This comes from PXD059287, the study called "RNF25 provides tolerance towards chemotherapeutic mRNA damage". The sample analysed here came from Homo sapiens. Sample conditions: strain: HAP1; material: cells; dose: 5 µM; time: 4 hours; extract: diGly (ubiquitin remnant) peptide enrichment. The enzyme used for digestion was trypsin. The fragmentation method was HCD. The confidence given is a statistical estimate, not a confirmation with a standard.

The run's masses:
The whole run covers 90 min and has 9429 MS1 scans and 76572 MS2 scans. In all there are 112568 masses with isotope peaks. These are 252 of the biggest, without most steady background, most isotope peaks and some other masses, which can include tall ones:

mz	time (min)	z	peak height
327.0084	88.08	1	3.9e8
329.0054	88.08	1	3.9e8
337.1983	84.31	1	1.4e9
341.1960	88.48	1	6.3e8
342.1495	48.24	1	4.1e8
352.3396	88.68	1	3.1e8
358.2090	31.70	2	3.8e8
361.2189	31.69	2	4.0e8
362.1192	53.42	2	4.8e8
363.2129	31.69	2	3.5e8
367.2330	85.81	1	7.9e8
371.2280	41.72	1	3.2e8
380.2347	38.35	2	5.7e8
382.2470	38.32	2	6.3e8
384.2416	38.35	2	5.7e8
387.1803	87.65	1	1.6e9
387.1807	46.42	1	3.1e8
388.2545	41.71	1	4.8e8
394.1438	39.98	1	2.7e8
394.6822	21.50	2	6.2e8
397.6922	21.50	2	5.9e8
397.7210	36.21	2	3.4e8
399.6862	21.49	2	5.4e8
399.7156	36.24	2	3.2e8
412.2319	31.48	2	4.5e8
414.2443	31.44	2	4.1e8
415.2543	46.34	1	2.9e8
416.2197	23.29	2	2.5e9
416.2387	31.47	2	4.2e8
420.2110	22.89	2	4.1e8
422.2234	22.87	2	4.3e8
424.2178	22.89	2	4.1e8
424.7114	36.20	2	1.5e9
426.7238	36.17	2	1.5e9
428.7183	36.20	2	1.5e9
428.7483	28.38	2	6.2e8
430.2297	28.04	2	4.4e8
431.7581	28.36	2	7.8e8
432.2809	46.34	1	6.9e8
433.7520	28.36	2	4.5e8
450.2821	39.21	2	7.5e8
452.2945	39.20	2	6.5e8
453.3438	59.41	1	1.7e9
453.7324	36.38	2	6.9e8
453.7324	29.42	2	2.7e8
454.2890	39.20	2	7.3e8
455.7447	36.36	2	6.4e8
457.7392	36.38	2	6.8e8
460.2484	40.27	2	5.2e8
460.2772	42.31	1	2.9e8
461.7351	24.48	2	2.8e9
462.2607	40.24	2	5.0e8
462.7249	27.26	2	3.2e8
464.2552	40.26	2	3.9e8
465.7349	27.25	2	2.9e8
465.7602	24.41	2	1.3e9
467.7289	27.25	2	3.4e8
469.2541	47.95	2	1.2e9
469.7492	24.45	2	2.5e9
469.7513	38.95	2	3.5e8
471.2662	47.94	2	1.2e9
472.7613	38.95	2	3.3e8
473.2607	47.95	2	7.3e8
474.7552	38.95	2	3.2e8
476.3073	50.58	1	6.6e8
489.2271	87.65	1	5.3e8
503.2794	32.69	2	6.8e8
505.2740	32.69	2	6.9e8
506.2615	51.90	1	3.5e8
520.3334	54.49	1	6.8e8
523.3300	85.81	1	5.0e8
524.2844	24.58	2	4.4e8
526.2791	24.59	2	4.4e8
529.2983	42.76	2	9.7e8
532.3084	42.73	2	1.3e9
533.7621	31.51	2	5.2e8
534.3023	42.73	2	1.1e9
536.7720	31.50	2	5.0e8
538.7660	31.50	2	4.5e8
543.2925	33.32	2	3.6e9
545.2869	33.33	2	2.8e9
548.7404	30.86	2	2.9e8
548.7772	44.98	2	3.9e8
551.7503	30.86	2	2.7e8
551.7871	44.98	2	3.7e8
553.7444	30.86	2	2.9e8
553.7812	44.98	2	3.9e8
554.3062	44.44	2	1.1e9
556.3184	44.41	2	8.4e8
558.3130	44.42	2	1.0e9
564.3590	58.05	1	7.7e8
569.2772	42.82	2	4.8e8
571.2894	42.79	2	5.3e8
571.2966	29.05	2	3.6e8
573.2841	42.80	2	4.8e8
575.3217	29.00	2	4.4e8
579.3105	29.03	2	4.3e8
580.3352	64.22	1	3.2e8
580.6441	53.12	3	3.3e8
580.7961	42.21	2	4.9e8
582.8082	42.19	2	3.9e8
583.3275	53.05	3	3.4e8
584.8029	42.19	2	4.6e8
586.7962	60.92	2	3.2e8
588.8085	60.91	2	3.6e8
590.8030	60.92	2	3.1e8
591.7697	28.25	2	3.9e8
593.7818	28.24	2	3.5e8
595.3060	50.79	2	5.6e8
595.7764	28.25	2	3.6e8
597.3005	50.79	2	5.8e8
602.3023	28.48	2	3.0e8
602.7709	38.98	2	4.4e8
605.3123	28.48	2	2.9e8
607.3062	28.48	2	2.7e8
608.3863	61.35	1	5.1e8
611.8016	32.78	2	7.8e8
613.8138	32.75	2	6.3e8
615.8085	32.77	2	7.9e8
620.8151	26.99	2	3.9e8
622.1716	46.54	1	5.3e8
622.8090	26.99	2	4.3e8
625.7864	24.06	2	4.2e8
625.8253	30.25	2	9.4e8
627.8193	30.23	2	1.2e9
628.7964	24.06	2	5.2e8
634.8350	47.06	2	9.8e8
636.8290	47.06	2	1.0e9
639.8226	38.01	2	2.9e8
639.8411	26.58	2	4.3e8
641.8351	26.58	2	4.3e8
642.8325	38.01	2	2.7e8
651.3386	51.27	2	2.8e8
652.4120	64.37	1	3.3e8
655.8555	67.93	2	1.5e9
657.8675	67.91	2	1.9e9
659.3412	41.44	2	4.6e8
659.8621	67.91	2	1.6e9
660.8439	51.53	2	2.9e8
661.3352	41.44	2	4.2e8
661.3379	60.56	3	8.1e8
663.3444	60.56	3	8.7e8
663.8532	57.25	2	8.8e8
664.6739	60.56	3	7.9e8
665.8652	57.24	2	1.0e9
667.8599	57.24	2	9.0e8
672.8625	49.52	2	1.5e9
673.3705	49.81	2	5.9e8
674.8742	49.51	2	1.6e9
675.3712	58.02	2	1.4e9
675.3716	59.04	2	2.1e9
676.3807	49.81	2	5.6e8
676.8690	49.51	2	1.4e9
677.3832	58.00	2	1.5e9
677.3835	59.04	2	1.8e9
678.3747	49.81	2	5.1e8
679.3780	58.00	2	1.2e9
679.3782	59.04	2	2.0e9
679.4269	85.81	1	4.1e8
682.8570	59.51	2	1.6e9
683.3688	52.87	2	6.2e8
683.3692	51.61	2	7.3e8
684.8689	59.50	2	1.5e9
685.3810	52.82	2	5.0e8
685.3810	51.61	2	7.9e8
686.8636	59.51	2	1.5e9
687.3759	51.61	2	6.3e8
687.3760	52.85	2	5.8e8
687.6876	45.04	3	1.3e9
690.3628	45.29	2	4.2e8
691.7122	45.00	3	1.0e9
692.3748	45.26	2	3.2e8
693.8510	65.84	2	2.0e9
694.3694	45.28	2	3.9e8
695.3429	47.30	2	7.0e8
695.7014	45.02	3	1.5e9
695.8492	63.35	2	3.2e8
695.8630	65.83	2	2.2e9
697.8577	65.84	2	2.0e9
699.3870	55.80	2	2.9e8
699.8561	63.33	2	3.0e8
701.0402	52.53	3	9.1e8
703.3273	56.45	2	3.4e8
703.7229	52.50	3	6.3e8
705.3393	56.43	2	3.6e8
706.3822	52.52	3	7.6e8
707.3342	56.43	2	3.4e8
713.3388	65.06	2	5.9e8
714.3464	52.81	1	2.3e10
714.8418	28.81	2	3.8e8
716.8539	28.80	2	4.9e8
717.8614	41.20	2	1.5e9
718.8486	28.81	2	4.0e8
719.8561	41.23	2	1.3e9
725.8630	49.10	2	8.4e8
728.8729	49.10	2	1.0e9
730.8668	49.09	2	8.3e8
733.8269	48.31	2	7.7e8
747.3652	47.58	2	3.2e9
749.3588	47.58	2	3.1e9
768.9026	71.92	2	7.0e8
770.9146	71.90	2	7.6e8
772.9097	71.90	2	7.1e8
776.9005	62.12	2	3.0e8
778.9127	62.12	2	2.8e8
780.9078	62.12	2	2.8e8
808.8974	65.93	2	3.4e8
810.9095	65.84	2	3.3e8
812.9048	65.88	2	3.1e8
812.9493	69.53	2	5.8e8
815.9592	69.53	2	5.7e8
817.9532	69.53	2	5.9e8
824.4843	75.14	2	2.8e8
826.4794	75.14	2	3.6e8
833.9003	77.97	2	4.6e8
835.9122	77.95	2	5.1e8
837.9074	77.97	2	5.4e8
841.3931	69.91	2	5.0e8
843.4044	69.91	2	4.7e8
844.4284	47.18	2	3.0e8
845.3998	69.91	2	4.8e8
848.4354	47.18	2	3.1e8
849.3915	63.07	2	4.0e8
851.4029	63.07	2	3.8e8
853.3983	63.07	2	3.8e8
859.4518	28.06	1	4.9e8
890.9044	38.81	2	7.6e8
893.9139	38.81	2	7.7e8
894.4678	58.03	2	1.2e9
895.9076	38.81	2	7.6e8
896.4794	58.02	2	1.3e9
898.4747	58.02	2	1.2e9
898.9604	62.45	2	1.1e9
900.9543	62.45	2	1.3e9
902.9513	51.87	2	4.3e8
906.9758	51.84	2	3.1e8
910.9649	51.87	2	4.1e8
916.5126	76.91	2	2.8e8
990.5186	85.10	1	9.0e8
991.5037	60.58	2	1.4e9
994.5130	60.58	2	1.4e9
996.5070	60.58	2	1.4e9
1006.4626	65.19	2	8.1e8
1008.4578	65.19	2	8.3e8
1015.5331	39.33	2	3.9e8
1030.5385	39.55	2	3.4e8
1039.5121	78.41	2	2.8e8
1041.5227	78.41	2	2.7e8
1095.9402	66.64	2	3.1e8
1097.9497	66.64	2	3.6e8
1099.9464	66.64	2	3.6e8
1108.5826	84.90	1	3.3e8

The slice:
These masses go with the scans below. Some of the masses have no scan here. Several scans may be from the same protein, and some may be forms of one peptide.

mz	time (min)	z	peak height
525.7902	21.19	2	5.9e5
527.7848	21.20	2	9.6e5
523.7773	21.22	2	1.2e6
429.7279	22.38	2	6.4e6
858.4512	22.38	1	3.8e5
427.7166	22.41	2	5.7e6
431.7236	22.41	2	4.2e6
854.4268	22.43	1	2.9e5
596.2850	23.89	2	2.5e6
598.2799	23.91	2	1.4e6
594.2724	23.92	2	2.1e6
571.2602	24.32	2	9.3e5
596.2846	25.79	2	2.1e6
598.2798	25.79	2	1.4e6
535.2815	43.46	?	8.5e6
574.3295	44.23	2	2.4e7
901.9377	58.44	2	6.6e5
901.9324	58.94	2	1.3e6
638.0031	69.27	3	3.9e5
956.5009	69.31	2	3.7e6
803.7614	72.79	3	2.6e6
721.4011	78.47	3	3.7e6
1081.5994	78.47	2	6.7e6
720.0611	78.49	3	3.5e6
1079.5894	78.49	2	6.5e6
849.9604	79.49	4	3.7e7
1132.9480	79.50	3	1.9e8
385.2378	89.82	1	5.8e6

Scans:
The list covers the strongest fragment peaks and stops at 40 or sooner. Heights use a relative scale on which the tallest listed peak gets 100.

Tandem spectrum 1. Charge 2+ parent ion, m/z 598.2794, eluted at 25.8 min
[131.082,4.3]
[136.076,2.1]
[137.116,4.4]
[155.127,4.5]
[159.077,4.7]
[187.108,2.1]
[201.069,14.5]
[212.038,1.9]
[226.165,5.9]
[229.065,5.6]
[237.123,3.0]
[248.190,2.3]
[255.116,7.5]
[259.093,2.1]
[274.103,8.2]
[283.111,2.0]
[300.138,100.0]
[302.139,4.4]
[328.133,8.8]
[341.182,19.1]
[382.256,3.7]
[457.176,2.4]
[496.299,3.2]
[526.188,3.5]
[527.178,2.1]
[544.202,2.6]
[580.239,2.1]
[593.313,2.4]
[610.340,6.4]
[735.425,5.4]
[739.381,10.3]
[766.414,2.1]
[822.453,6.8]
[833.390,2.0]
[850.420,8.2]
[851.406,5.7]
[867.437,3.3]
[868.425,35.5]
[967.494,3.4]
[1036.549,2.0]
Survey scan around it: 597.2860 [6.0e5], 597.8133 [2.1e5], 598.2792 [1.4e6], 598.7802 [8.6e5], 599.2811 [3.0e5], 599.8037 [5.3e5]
Matched peaks:
ion	m/z
y1-H2O	137.12
y1	155.13
a1	201.07
y2	226.17
internal EE	259.09
a2	300.14
b2	328.13
y4	382.26
b3	457.18
y5	496.30
y6-NH3	593.31
y6	610.34
y7	739.38
y8-H2O	850.42
y8-NH3	851.41
y8	868.43
y9	967.49
Match: C[+125.0477]VEENNGVAK[+8.0142] 90%
From: Neutral amino acid transporter B(0) (SLC1A5, Q15758)

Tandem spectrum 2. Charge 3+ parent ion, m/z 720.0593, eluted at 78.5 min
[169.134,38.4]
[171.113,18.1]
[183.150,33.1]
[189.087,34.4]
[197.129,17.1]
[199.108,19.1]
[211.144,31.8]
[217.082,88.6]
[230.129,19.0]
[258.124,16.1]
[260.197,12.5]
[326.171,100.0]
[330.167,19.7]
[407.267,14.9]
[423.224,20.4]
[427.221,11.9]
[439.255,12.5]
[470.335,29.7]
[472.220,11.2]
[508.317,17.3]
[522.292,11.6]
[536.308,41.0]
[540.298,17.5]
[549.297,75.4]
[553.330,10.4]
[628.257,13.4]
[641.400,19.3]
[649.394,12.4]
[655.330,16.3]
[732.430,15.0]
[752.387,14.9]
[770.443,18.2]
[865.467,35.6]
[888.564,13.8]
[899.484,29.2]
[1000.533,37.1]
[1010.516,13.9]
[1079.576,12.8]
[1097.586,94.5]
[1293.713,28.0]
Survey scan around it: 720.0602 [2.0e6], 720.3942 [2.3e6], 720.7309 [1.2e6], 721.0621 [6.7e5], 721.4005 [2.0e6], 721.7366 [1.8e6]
Matched peaks:
ion	m/z
internal PV-CO	169.13
internal PT-CO	171.11
internal LP-CO	183.15
a2	189.09
internal PV	197.13
internal PT	199.11
internal LP	211.14
b2	217.08
y2	260.20
internal PLD	326.17
b3	330.17
internal PLPV	407.27
internal PLDP	423.22
b4	427.22
internal LPLD	439.26
y4	470.34
b5-H2O	522.29
internal PLDPL	536.31
b5	540.30
y10++	549.30
internal PTEEGN	628.26
y6	641.40
b6	655.33
b7	752.39
y7	770.44
b8	865.47
y8	899.48
y9	1000.53
y10-H2O	1079.58
y10	1097.59
y12	1293.71
Match: SELPLDPLPVPTEEGNPLLK 99%
From: Neutral amino acid transporter B(0) (SLC1A5, Q15758)

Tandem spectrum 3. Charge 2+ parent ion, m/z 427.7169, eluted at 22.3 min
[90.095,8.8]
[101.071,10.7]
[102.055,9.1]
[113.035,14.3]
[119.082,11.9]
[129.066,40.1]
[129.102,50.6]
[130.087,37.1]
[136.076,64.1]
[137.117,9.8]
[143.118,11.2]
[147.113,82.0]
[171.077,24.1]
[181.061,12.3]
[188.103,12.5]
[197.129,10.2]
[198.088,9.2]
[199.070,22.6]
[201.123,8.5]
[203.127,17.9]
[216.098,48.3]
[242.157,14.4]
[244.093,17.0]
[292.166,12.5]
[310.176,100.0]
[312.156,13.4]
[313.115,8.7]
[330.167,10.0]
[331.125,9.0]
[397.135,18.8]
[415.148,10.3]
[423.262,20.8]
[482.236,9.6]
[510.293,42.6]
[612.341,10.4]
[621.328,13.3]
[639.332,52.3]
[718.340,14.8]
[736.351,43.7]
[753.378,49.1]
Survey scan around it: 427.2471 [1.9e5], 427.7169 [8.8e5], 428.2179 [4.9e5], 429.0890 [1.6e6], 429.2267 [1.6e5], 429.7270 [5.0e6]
Matched peaks:
ion	m/z
imm. E	102.06
y1-H2O	129.10
y1-NH3	130.09
imm. Y	136.08
y1	147.11
a2	188.10
b2-H2O	198.09
b2-NH3	199.07
internal SL	201.12
b2	216.10
internal NE	244.09
y2-H2O	292.17
y2	310.18
internal ESL-H2O	312.16
internal NES-H2O	313.12
internal ESL	330.17
internal NES	331.13
b4-NH3	415.15
y3	423.26
y4	510.29
y5-H2O	621.33
y5	639.33
y6-NH3	736.35
y6	753.38
Match: TNESLYK 99%
From: Serine protease FAM111B (FAM111B, Q6SJ93)

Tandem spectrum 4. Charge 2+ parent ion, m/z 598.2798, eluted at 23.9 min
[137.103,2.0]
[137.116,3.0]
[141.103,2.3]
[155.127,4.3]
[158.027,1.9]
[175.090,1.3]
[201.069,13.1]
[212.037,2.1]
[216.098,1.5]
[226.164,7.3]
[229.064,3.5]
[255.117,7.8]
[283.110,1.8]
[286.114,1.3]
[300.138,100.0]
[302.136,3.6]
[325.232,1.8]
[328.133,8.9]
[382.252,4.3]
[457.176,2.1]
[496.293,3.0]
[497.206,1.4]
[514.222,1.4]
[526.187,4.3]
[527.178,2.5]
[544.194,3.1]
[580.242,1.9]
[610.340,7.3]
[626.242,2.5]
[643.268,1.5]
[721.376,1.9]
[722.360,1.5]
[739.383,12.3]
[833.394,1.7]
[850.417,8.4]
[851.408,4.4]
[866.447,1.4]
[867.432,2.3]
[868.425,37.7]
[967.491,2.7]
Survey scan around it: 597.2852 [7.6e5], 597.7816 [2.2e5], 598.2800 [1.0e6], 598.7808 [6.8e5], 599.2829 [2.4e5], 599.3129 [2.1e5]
Same precursor as scan 1, but 2 min earlier. Shared peaks include scan 1's y1, y2, y4, y5, y6, y7, y8 and y9.
Matched peaks:
ion	m/z
y1-H2O	137.12
y1	155.13
a1	201.07
y2	226.16
internal NNG	286.11
a2	300.14
y3	325.23
b2	328.13
y4	382.25
b3	457.18
y5	496.29
y6	610.34
y7-H2O	721.38
y7-NH3	722.36
y7	739.38
y8-H2O	850.42
y8	868.43
y9	967.49
Match: C[+125.0477]VEENNGVAK[+8.0142] 90%
From: Neutral amino acid transporter B(0) (SLC1A5, Q15758)

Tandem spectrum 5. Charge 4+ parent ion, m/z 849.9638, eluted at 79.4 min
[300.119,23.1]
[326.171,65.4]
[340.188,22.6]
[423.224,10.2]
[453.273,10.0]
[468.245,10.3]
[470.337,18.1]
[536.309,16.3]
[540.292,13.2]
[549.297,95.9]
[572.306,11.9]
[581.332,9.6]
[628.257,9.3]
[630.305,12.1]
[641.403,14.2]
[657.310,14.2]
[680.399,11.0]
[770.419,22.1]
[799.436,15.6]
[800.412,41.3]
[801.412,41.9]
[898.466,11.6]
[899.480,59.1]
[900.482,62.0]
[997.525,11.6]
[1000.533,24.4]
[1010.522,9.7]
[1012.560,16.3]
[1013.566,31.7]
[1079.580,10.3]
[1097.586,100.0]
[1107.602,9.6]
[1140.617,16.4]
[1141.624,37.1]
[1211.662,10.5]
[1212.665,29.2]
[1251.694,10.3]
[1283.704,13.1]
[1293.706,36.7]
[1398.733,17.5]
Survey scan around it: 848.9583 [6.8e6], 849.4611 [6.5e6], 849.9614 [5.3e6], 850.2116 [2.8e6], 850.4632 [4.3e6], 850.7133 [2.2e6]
Against scan 2, this peptide measures about 1238.67 Da heavier. Shared peaks include scan 2's y4, y6, y8, y9, y10, y10++ and y12.
Matched peaks:
ion	m/z
b3-H2O	300.12
internal PLD	326.17
internal PEL	340.19
internal PLDP	423.22
internal PELI	453.27
y4	470.34
internal PLDPL	536.31
y10-H2O++	540.29
y10++	549.30
internal K[GG]SEL	572.31
internal PELIQ	581.33
internal PTEEGN	628.26
y6	641.40
b6	657.31
internal PELIQV	680.40
b8	898.47
y8	899.48
y8 isotope	900.48
b9	997.53
y9	1000.53
y20++	1079.58
y10	1097.59
b20-H2O++	1141.62
y12	1293.71
b25-NH3++	1398.73
Match: STEPELIQVK[GG]SELPLDPLPVPTEEGNPLLK 90%
From: Neutral amino acid transporter B(0) (SLC1A5, Q15758)

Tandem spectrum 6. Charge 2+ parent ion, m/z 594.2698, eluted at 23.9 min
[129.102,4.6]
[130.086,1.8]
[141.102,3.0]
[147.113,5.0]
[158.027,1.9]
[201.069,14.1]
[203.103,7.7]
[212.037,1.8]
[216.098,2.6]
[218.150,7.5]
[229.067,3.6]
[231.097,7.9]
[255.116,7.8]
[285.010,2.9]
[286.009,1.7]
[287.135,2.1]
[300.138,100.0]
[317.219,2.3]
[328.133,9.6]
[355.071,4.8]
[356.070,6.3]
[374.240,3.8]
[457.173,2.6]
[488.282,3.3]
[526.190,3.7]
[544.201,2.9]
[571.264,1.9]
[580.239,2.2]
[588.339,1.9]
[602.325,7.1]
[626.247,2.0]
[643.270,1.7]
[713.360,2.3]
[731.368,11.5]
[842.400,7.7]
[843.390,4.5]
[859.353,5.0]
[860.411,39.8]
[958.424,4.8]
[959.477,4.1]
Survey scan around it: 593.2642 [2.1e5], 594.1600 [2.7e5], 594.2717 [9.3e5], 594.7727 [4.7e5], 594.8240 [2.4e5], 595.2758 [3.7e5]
Relative to scan 1, the neutral mass is about 8.02 Da lighter. Recurring here: that scan's b2 and b3. Moved by the same mass: that scan's y1 to 147.11, y2 to 218.15, y4 to 374.24, y5 to 488.28, y6 to 602.33.
Matched peaks:
ion	m/z
y1-H2O	129.10
y1-NH3	130.09
y1	147.11
a1	201.07
y2	218.15
a2	300.14
y3	317.22
b2	328.13
y4	374.24
b3	457.17
y5	488.28
y6	602.33
y7-H2O	713.36
y7	731.37
y8-H2O	842.40
y8-NH3	843.39
y8	860.41
y9	959.48
Match: C[+125.0477]VEENNGVAK 90%
From: Neutral amino acid transporter B(0) (SLC1A5, Q15758)

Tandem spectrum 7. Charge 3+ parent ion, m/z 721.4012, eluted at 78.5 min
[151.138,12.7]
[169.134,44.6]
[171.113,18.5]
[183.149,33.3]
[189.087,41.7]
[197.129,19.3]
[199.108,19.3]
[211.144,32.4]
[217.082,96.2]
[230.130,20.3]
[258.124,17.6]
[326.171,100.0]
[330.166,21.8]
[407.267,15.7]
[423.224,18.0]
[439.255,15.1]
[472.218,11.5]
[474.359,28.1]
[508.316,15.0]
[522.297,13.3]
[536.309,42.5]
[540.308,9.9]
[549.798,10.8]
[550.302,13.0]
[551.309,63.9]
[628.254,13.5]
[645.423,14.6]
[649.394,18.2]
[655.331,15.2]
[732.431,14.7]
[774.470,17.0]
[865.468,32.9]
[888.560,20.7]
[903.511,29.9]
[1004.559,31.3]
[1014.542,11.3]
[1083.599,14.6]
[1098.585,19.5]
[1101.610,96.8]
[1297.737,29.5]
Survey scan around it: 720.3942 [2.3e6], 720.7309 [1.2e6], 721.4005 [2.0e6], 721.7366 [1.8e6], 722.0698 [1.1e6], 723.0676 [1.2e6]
Relative to scan 2, the neutral mass is about 4.03 Da heavier. The peaks in common include scan 2's b2, b3, b5, b6 and b8. Moved by the same mass: that scan's y4 to 474.36, y6 to 645.42, y7 to 774.47, y8 to 903.51, y9 to 1004.56.
Matched peaks:
ion	m/z
y1	151.14
internal PV-CO	169.13
internal PT-CO	171.11
internal LP-CO	183.15
a2	189.09
internal PV	197.13
internal PT	199.11
internal LP	211.14
b2	217.08
internal PLD	326.17
b3	330.17
internal PLPV	407.27
internal PLDP	423.22
internal LPLD	439.26
y4	474.36
b5-H2O	522.30
internal PLDPL	536.31
b5	540.31
y10++	551.31
internal PTEEGN	628.25
y6	645.42
b6	655.33
y7	774.47
b8	865.47
y8	903.51
y9	1004.56
y10-H2O	1083.60
y10	1101.61
y12	1297.74
Match: SELPLDPLPVPTEEGNPLLK[Label:2H(4)] 99%
From: Neutral amino acid transporter B(0) (SLC1A5, Q15758)

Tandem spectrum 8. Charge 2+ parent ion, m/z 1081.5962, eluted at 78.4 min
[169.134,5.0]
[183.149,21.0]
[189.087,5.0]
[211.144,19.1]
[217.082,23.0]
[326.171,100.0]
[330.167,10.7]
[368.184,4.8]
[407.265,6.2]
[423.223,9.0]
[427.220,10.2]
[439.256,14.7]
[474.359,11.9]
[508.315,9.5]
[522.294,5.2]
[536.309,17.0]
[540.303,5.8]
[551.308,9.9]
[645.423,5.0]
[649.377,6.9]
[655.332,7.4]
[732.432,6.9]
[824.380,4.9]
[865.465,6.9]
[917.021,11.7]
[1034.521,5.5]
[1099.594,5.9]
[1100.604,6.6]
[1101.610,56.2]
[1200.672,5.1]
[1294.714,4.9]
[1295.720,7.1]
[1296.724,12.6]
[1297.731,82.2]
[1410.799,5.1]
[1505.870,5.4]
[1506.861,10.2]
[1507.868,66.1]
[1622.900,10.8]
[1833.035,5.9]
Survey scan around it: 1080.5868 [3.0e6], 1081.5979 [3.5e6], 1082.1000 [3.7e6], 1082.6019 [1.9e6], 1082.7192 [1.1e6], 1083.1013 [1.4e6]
The same neutral mass as scan 7, in a different charge state and at about the same time. The peaks in common include that scan's b5, b6, b8, y4, y6, y10, y10++ and y12.
Matched peaks:
ion	m/z
internal LP-CO	183.15
a2	189.09
internal LP	211.14
b2	217.08
internal PLD	326.17
b3	330.17
internal PLPV	407.27
internal PLDP	423.22
b4	427.22
internal LPLD	439.26
y4	474.36
b5-H2O	522.29
internal PLDPL	536.31
b5	540.30
y10++	551.31
y6	645.42
b6	655.33
b8	865.47
y17++	917.02
y10	1101.61
y11	1200.67
y12	1297.73
y14	1507.87
y15	1622.90
y17	1833.04
Match: SELPLDPLPVPTEEGNPLLK[Label:2H(4)] 99%
From: Neutral amino acid transporter B(0) (SLC1A5, Q15758)

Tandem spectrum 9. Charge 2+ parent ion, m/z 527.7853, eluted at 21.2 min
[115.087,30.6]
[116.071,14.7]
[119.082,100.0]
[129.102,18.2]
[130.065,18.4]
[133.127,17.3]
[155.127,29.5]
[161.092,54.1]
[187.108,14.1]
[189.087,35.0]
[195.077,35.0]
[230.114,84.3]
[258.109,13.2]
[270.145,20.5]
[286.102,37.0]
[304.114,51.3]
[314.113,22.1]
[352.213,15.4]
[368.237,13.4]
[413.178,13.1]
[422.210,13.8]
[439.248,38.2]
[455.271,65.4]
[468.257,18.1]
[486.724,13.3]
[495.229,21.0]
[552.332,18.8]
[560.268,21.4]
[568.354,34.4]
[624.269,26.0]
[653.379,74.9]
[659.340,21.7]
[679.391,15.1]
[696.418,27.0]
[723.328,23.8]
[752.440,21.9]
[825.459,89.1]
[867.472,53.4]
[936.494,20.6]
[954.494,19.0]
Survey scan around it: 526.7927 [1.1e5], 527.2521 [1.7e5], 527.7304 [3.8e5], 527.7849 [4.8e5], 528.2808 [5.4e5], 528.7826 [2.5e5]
Matched peaks:
ion	m/z
y1	155.13
b2	230.11
y3	368.24
y4	455.27
y8-H2O++	468.26
y5	568.35
y6-NH3	679.39
y6	696.42
y7	825.46
y8-NH3	936.49
Match: TQEQISNVK[Label:13C(6)15N(2)] 99%
From: Isoform 2 of Nebulette (NEBL, O76041-2)

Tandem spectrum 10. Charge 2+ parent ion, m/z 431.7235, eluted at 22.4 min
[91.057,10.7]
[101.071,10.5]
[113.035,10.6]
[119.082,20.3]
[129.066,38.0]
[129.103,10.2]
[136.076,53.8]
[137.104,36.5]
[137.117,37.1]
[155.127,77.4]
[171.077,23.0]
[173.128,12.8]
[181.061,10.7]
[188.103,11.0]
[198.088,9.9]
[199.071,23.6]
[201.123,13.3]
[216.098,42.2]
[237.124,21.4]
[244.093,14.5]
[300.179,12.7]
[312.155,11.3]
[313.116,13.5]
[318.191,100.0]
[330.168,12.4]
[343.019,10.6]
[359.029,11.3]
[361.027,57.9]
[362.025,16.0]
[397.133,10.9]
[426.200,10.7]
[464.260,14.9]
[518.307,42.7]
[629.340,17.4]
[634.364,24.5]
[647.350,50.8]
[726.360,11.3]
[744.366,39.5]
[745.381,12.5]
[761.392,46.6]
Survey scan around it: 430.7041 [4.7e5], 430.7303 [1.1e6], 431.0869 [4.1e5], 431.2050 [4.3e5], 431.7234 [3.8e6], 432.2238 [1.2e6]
Compared with scan 3, the neutral mass is about 8.01 Da heavier. Recurring here: that scan's b2. Moved by the same mass: that scan's y1 to 155.13, y2 to 318.19, y4 to 518.31, y5 to 647.35, y6 to 761.39.
Matched peaks:
ion	m/z
imm. Y	136.08
y1-H2O	137.12
y1	155.13
internal SL-CO	173.13
a2	188.10
b2-H2O	198.09
b2-NH3	199.07
internal SL	201.12
b2	216.10
internal NE	244.09
y2-H2O	300.18
internal ESL-H2O	312.16
y2	318.19
internal ESL	330.17
y4	518.31
y5-H2O	629.34
y5	647.35
y6-NH3	744.37
y6	761.39
Match: TNESLYK[Label:13C(6)15N(2)] 99%
From: Serine protease FAM111B (FAM111B, Q6SJ93)

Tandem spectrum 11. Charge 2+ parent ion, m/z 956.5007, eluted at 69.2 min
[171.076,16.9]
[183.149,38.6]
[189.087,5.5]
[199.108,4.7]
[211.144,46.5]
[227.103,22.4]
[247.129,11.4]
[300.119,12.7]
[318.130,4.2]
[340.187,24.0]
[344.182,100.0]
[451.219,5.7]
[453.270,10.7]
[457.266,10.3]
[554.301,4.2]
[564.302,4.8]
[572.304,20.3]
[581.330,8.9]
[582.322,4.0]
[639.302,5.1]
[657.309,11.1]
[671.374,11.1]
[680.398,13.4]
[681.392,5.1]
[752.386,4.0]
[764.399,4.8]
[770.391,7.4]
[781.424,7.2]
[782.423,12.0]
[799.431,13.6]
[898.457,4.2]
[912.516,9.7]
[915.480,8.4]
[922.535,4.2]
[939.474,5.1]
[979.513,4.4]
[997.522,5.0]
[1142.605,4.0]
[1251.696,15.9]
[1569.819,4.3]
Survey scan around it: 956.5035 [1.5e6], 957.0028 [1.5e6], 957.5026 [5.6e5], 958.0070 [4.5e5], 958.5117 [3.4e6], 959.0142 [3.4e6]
Against scan 5, this peptide measures about 1484.84 Da lighter. Recurring here: scan 5's b6, b8 and b9.
Matched peaks:
ion	m/z
b2-H2O	171.08
internal LP-CO	183.15
b2	189.09
internal EP-CO	199.11
internal LP	211.14
internal EP	227.10
y2	247.13
b3-H2O	300.12
b3	318.13
internal PEL	340.19
y3	344.18
internal PELI	453.27
y4	457.27
internal K[GG]SEL	572.30
internal PELIQ	581.33
b6-H2O	639.30
b6	657.31
internal PELIQV	680.40
b7-H2O	752.39
b7	770.39
b8	898.46
y7	915.48
b9-H2O	979.51
b9	997.52
y9	1142.61
Match: STEPELIQVK[GG]SELPLD 99%
From: Neutral amino acid transporter B(0) (SLC1A5, Q15758)

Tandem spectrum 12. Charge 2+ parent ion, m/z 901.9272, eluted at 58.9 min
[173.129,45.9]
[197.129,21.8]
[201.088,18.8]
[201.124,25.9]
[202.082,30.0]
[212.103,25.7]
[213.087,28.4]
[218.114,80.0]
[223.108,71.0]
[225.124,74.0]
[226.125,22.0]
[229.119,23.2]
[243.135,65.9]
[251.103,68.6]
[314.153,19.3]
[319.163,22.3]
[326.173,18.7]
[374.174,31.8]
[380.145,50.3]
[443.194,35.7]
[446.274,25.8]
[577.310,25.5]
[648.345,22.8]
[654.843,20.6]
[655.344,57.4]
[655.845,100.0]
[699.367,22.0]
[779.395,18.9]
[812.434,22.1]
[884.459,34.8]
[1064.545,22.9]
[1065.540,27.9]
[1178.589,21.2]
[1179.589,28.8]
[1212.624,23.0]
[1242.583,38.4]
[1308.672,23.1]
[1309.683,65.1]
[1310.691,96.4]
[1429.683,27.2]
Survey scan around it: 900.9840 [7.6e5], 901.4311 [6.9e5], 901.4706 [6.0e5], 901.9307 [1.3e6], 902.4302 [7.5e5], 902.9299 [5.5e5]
Matched peaks:
ion	m/z
y2-NH3	201.09
b2	202.08
y2	218.11
y3	319.16
b9	1242.58
Match: NSETK[+114.0429]NLC[+125.0477]LLETAQ 90%
From: Chemerin-like receptor 2 (CMKLR2, P46091)

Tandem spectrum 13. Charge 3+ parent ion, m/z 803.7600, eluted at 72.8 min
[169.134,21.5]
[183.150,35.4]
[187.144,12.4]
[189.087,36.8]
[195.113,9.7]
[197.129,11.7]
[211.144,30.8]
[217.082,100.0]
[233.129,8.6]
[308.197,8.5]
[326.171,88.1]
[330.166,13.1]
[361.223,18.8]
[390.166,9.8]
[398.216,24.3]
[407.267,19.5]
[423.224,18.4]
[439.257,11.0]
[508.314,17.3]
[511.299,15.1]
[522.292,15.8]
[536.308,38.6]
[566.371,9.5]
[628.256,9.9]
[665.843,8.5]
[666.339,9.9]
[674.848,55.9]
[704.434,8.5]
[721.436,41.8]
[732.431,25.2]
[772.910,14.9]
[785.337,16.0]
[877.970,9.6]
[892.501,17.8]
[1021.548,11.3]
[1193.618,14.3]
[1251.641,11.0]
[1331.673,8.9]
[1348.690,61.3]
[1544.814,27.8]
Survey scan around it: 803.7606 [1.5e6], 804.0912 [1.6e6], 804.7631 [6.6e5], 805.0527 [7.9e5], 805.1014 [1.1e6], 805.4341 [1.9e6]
Relative to scan 2, the neutral mass is about 251.10 Da heavier. The peaks in common include that scan's b2 and b3. Moved by the same mass: scan 2's y2 to 511.30 (y3 here), y4 to 721.44 (y5 here), y6 to 892.50 (y7 here), y7 to 1021.55 (y8 here), y9 to 1251.64 (y10 here).
Matched peaks:
ion	m/z
internal PV-CO	169.13
internal LP-CO	183.15
a2	189.09
internal PV	197.13
internal LP	211.14
b2	217.08
internal PLP	308.20
internal PLD	326.17
b3	330.17
y5++	361.22
y2	398.22
internal PLPV	407.27
internal PLDP	423.22
internal LPLD	439.26
y3	511.30
b5-H2O	522.29
internal PLDPL	536.31
internal PLLK[GG]	566.37
internal PTEEGN	628.26
y11-H2O++	665.84
y11-NH3++	666.34
y11++	674.85
y5	721.44
y13++	772.91
y15++	877.97
y7	892.50
y8	1021.55
y10	1251.64
y11-NH3	1331.67
y11	1348.69
y13	1544.81
Match: SELPLDPLPVPTEEGNPLLK[GG]H 99%
From: Neutral amino acid transporter B(0) (SLC1A5, Q15758)

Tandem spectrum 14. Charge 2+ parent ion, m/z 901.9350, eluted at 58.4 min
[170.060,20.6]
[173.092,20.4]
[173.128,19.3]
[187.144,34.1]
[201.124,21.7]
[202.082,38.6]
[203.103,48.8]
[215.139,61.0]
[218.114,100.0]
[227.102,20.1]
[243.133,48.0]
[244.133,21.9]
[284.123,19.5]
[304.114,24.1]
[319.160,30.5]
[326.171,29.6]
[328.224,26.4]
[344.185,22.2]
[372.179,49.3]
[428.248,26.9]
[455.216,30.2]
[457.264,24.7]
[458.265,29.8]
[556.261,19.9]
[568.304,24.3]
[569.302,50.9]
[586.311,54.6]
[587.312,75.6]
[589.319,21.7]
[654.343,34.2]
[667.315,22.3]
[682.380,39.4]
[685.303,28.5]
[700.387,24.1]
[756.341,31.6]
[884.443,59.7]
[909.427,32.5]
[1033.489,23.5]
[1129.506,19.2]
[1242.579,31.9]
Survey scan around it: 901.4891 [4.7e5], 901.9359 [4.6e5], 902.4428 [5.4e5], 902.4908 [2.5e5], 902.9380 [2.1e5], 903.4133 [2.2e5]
The same precursor as scan 12. Shared peaks include that scan's b2, b9, y2 and y3.
Matched peaks:
ion	m/z
b2	202.08
y2	218.11
y3	319.16
b9	1242.58
Match: NSETK[+114.0429]NLC[+125.0477]LLETAQ 90%
From: Chemerin-like receptor 2 (CMKLR2, P46091)

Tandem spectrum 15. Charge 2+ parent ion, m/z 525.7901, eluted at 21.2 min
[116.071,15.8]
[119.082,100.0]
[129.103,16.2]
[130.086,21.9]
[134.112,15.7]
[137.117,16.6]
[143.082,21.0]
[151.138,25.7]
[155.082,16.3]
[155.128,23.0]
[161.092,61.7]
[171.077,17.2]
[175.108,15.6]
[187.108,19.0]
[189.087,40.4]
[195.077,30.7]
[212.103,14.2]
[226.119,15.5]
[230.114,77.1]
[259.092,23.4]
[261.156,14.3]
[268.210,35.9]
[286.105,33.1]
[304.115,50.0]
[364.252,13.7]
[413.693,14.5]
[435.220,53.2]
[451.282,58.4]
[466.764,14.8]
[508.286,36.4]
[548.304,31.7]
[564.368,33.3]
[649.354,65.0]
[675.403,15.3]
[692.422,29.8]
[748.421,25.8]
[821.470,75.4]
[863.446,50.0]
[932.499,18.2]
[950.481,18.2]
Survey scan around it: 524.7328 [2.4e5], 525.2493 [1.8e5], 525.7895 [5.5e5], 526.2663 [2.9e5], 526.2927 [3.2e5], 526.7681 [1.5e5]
Compared with scan 9, the neutral mass is about 3.99 Da lighter. The peaks in common include scan 9's b2. Moved by the same mass: that scan's y1 to 151.14, y3 to 364.25, y4 to 451.28, y5 to 564.37, y6 to 692.42.
Matched peaks:
ion	m/z
y1-NH3	134.11
y1	151.14
b2-H2O	212.10
b2	230.11
y3	364.25
y4	451.28
y5	564.37
y6-NH3	675.40
y6	692.42
y7	821.47
y8-NH3	932.50
Match: TQEQISNVK[Label:2H(4)] 99%
From: Isoform 2 of Nebulette (NEBL, O76041-2)

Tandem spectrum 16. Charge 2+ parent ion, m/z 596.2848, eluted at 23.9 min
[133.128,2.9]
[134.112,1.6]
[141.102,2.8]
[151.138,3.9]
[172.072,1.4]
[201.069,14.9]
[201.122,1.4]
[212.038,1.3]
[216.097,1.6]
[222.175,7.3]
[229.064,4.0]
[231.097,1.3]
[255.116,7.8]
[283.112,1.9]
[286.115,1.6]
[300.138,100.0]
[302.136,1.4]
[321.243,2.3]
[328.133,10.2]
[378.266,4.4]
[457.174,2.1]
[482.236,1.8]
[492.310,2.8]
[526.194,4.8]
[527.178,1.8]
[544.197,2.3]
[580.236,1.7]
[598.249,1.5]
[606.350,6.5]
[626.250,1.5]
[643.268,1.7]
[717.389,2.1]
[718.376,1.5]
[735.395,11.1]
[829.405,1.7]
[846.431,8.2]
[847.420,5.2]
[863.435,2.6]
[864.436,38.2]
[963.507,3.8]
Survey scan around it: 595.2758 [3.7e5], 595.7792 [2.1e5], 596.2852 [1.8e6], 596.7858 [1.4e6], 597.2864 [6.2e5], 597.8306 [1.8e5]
Relative to scan 6, the neutral mass is about 4.03 Da heavier. Shared peaks include that scan's b2 and b3. Shifted by that mass: scan 6's y1 to 151.14, y2 to 222.18, y3 to 321.24, y4 to 378.27, y5 to 492.31.
Matched peaks:
ion	m/z
y1-H2O	133.13
y1-NH3	134.11
y1	151.14
internal NG	172.07
a1	201.07
y2	222.18
internal NNG	286.12
a2	300.14
y3	321.24
b2	328.13
y4	378.27
b3	457.17
y5	492.31
y6	606.35
y7-H2O	717.39
y7	735.40
y8-H2O	846.43
y8	864.44
y9	963.51
Match: C[+125.0477]VEENNGVAK[+4.0251] 90%
From: Neutral amino acid transporter B(0) (SLC1A5, Q15758)

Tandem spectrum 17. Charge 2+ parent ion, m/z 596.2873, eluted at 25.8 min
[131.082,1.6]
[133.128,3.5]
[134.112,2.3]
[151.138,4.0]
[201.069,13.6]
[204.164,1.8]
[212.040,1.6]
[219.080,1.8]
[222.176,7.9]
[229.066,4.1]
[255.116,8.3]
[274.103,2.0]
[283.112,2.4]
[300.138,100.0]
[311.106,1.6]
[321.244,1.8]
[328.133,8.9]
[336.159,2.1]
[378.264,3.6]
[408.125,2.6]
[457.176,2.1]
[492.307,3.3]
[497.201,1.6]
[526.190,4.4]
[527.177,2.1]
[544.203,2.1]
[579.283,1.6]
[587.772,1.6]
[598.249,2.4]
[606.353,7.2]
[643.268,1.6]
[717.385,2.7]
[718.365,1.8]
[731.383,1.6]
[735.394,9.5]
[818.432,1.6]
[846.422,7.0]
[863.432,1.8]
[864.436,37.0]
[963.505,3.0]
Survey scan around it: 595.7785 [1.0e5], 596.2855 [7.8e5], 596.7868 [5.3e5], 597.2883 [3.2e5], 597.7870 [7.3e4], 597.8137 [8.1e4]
Same precursor as scan 16, but 2 min later. Shared peaks include that scan's y2, y3, y4, y5, y6, y7, y8 and y9.
Matched peaks:
ion	m/z
y1-H2O	133.13
y1-NH3	134.11
y1	151.14
a1	201.07
y2-H2O	204.16
y2	222.18
a2	300.14
y3	321.24
b2	328.13
y4	378.26
b3	457.18
y5	492.31
precursor-NH3++	587.77
y6	606.35
y7-H2O	717.39
y7-NH3	718.37
y7	735.39
y8-H2O	846.42
y8	864.44
y9	963.51
Match: C[+125.0477]VEENNGVAK[+4.0251] 90%
From: Neutral amino acid transporter B(0) (SLC1A5, Q15758)

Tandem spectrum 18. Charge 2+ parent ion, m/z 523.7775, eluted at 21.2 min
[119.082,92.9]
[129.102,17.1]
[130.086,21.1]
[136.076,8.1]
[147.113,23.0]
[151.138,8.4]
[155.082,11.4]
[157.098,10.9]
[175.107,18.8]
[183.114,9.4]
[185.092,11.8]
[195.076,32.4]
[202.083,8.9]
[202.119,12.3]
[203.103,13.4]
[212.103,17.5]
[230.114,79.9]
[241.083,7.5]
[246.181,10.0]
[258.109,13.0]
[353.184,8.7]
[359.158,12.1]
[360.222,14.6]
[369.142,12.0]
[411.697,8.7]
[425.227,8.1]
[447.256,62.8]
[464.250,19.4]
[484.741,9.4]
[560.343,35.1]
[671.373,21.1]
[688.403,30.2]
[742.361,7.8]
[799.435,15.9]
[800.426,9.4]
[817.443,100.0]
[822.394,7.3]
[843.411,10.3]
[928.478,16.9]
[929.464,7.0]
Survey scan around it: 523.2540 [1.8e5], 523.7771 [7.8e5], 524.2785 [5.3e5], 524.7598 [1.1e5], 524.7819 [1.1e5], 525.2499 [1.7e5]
Compared with scan 15, this peptide measures about 4.03 Da lighter. Shared peaks include scan 15's b2. Moved by the same mass: scan 15's y1 to 147.11, y3 to 360.22, y4 to 447.26, y5 to 560.34, y6 to 688.40.
Matched peaks:
ion	m/z
y1-H2O	129.10
y1-NH3	130.09
y1	147.11
internal SN	202.08
a2	202.12
b2-H2O	212.10
b2	230.11
y2	246.18
internal QE	258.11
b3	359.16
y3	360.22
y4	447.26
y8-H2O++	464.25
y5	560.34
y6-NH3	671.37
y6	688.40
y7-H2O	799.44
y7-NH3	800.43
y7	817.44
y8-NH3	928.48
Match: TQEQISNVK 99%
From: Isoform 2 of Nebulette (NEBL, O76041-2)

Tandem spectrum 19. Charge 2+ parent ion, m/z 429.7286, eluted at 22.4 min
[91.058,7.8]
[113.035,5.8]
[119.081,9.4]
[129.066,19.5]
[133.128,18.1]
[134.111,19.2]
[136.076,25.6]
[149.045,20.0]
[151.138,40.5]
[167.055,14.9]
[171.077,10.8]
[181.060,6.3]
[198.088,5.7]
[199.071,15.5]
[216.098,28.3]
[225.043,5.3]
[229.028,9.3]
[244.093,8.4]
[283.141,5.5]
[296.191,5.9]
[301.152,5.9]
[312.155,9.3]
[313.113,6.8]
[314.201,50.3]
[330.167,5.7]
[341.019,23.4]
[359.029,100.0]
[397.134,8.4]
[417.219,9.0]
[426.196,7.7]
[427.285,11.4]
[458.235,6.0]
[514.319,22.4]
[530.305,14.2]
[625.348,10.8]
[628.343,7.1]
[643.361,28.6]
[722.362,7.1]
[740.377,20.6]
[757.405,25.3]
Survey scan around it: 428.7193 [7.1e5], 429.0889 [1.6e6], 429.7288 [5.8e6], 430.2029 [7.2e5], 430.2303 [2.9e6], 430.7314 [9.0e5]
Compared with scan 3, the neutral mass is about 4.02 Da heavier. Recurring here: that scan's b2. Moved by the same mass: scan 3's y1 to 151.14, y2 to 314.20, y3 to 427.29, y4 to 514.32, y5 to 643.36.
Matched peaks:
ion	m/z
y1-H2O	133.13
y1-NH3	134.11
imm. Y	136.08
y1	151.14
b2-H2O	198.09
b2-NH3	199.07
b2	216.10
internal NE	244.09
y2-H2O	296.19
internal ESL-H2O	312.16
y2	314.20
internal ESL	330.17
y3	427.29
y4	514.32
y5-H2O	625.35
y5	643.36
y6-NH3	740.38
y6	757.41
Match: TNESLYK[Label:2H(4)] 99%
From: Serine protease FAM111B (FAM111B, Q6SJ93)

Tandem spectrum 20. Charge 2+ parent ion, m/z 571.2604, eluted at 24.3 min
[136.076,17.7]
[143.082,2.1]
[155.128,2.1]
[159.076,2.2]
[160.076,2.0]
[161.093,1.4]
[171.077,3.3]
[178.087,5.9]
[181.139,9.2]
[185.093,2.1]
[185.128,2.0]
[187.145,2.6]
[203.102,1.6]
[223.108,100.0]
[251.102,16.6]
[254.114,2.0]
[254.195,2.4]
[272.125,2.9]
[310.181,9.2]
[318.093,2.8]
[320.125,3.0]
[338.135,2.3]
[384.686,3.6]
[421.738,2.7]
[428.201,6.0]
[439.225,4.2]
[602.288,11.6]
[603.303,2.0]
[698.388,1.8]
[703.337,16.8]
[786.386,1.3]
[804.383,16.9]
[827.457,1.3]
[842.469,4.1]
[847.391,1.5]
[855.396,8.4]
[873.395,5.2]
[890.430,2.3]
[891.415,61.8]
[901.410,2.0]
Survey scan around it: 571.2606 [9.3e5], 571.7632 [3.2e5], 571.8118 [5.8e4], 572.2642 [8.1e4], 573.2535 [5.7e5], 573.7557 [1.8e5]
Matched peaks:
ion	m/z
imm. Y	136.08
y1	181.14
internal TT-H2O	185.09
internal TT	203.10
a2	223.11
b2	251.10
y2	310.18
b3-H2O	320.13
b3	338.14
y3	439.23
y4	602.29
y5	703.34
y6	804.38
y7	891.42
Match: SYSTTYEER[Label:13C(6)] 99%
From: Neutral amino acid transporter B(0) (SLC1A5, Q15758)

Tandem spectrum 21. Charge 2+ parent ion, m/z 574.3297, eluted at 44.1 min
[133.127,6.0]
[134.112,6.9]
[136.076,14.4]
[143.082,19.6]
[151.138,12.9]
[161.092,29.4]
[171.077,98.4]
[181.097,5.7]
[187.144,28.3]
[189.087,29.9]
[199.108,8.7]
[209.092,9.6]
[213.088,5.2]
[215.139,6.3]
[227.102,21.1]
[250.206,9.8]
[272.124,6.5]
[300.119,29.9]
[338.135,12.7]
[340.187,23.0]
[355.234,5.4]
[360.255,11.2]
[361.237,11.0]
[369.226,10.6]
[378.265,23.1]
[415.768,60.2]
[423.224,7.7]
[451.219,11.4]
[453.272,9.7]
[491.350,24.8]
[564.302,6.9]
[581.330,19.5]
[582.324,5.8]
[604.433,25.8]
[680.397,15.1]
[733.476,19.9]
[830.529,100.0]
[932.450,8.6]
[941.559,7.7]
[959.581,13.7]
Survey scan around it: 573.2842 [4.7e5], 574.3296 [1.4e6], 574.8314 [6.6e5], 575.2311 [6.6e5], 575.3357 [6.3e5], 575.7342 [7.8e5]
Relative to scan 11, this peptide measures about 764.34 Da lighter. Shared peaks include that scan's b2. Shifted by that mass: scan 11's y7 to 151.14 (y1 here), y9 to 378.27 (y3 here).
Matched peaks:
ion	m/z
y1-H2O	133.13
y1-NH3	134.11
y1	151.14
a2	161.09
b2-H2O	171.08
b2	189.09
internal EP-CO	199.11
internal EP-H2O	209.09
internal EP	227.10
y2	250.21
b3-H2O	300.12
internal PEL	340.19
internal LIQ	355.23
y3-H2O	360.26
y3-NH3	361.24
y3	378.27
y7++	415.77
internal PELI	453.27
y4	491.35
internal PELIQ	581.33
y5	604.43
internal PELIQV	680.40
y6	733.48
y7	830.53
y8-H2O	941.56
Match: STEPELIQVK[Label:2H(4)] 99%
From: Neutral amino acid transporter B(0) (SLC1A5, Q15758)

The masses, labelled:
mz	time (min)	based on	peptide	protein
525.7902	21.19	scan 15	TQEQISNVK[Label:2H(4)]	NEBL
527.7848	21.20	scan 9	TQEQISNVK[Label:13C(6)15N(2)]	NEBL
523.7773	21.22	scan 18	TQEQISNVK	NEBL
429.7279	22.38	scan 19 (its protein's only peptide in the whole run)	TNESLYK[Label:2H(4)]	FAM111B (rests on one peptide)
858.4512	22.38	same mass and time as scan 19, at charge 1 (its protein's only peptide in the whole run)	TNESLYK[Label:2H(4)]	FAM111B (rests on one peptide)
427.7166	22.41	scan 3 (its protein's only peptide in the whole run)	TNESLYK	FAM111B (rests on one peptide)
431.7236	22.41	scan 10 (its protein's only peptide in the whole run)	TNESLYK[Label:13C(6)15N(2)]	FAM111B (rests on one peptide)
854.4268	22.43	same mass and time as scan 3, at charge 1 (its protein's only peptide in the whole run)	TNESLYK	FAM111B (rests on one peptide)
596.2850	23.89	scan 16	C[+125.0477]VEENNGVAK[+4.0251]	SLC1A5
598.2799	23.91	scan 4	C[+125.0477]VEENNGVAK[+8.0142]	SLC1A5
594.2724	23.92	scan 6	C[+125.0477]VEENNGVAK	SLC1A5
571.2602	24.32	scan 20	SYSTTYEER[Label:13C(6)]	SLC1A5
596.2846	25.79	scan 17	C[+125.0477]VEENNGVAK[+4.0251]	SLC1A5
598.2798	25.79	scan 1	C[+125.0477]VEENNGVAK[+8.0142]	SLC1A5
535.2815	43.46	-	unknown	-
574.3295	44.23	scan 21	STEPELIQVK[Label:2H(4)]	SLC1A5
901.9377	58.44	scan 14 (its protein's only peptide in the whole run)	NSETK[+114.0429]NLC[+125.0477]LLETAQ	CMKLR2 (rests on one peptide)
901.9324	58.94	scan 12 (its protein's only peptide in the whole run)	NSETK[+114.0429]NLC[+125.0477]LLETAQ	CMKLR2 (rests on one peptide)
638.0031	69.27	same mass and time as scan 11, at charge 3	STEPELIQVK[GG]SELPLD	SLC1A5
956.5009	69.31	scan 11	STEPELIQVK[GG]SELPLD	SLC1A5
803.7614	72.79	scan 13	SELPLDPLPVPTEEGNPLLK[GG]H	SLC1A5
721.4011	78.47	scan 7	SELPLDPLPVPTEEGNPLLK[Label:2H(4)]	SLC1A5
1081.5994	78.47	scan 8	SELPLDPLPVPTEEGNPLLK[Label:2H(4)]	SLC1A5
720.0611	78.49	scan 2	SELPLDPLPVPTEEGNPLLK	SLC1A5
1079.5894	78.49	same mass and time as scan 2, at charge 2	SELPLDPLPVPTEEGNPLLK	SLC1A5
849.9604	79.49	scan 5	STEPELIQVK[GG]SELPLDPLPVPTEEGNPLLK	SLC1A5
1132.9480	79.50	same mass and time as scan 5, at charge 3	STEPELIQVK[GG]SELPLDPLPVPTEEGNPLLK	SLC1A5
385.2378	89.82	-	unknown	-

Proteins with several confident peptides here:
- Scans 1, 2, 4, 5, 6, 7, 8, 11, 13, 16, 17, 20 and 21: 7 peptides of Neutral amino acid transporter B(0) (SLC1A5, Q15758). These scans cover residues 203-211, 363-372 and 493-523 of its 541 residues.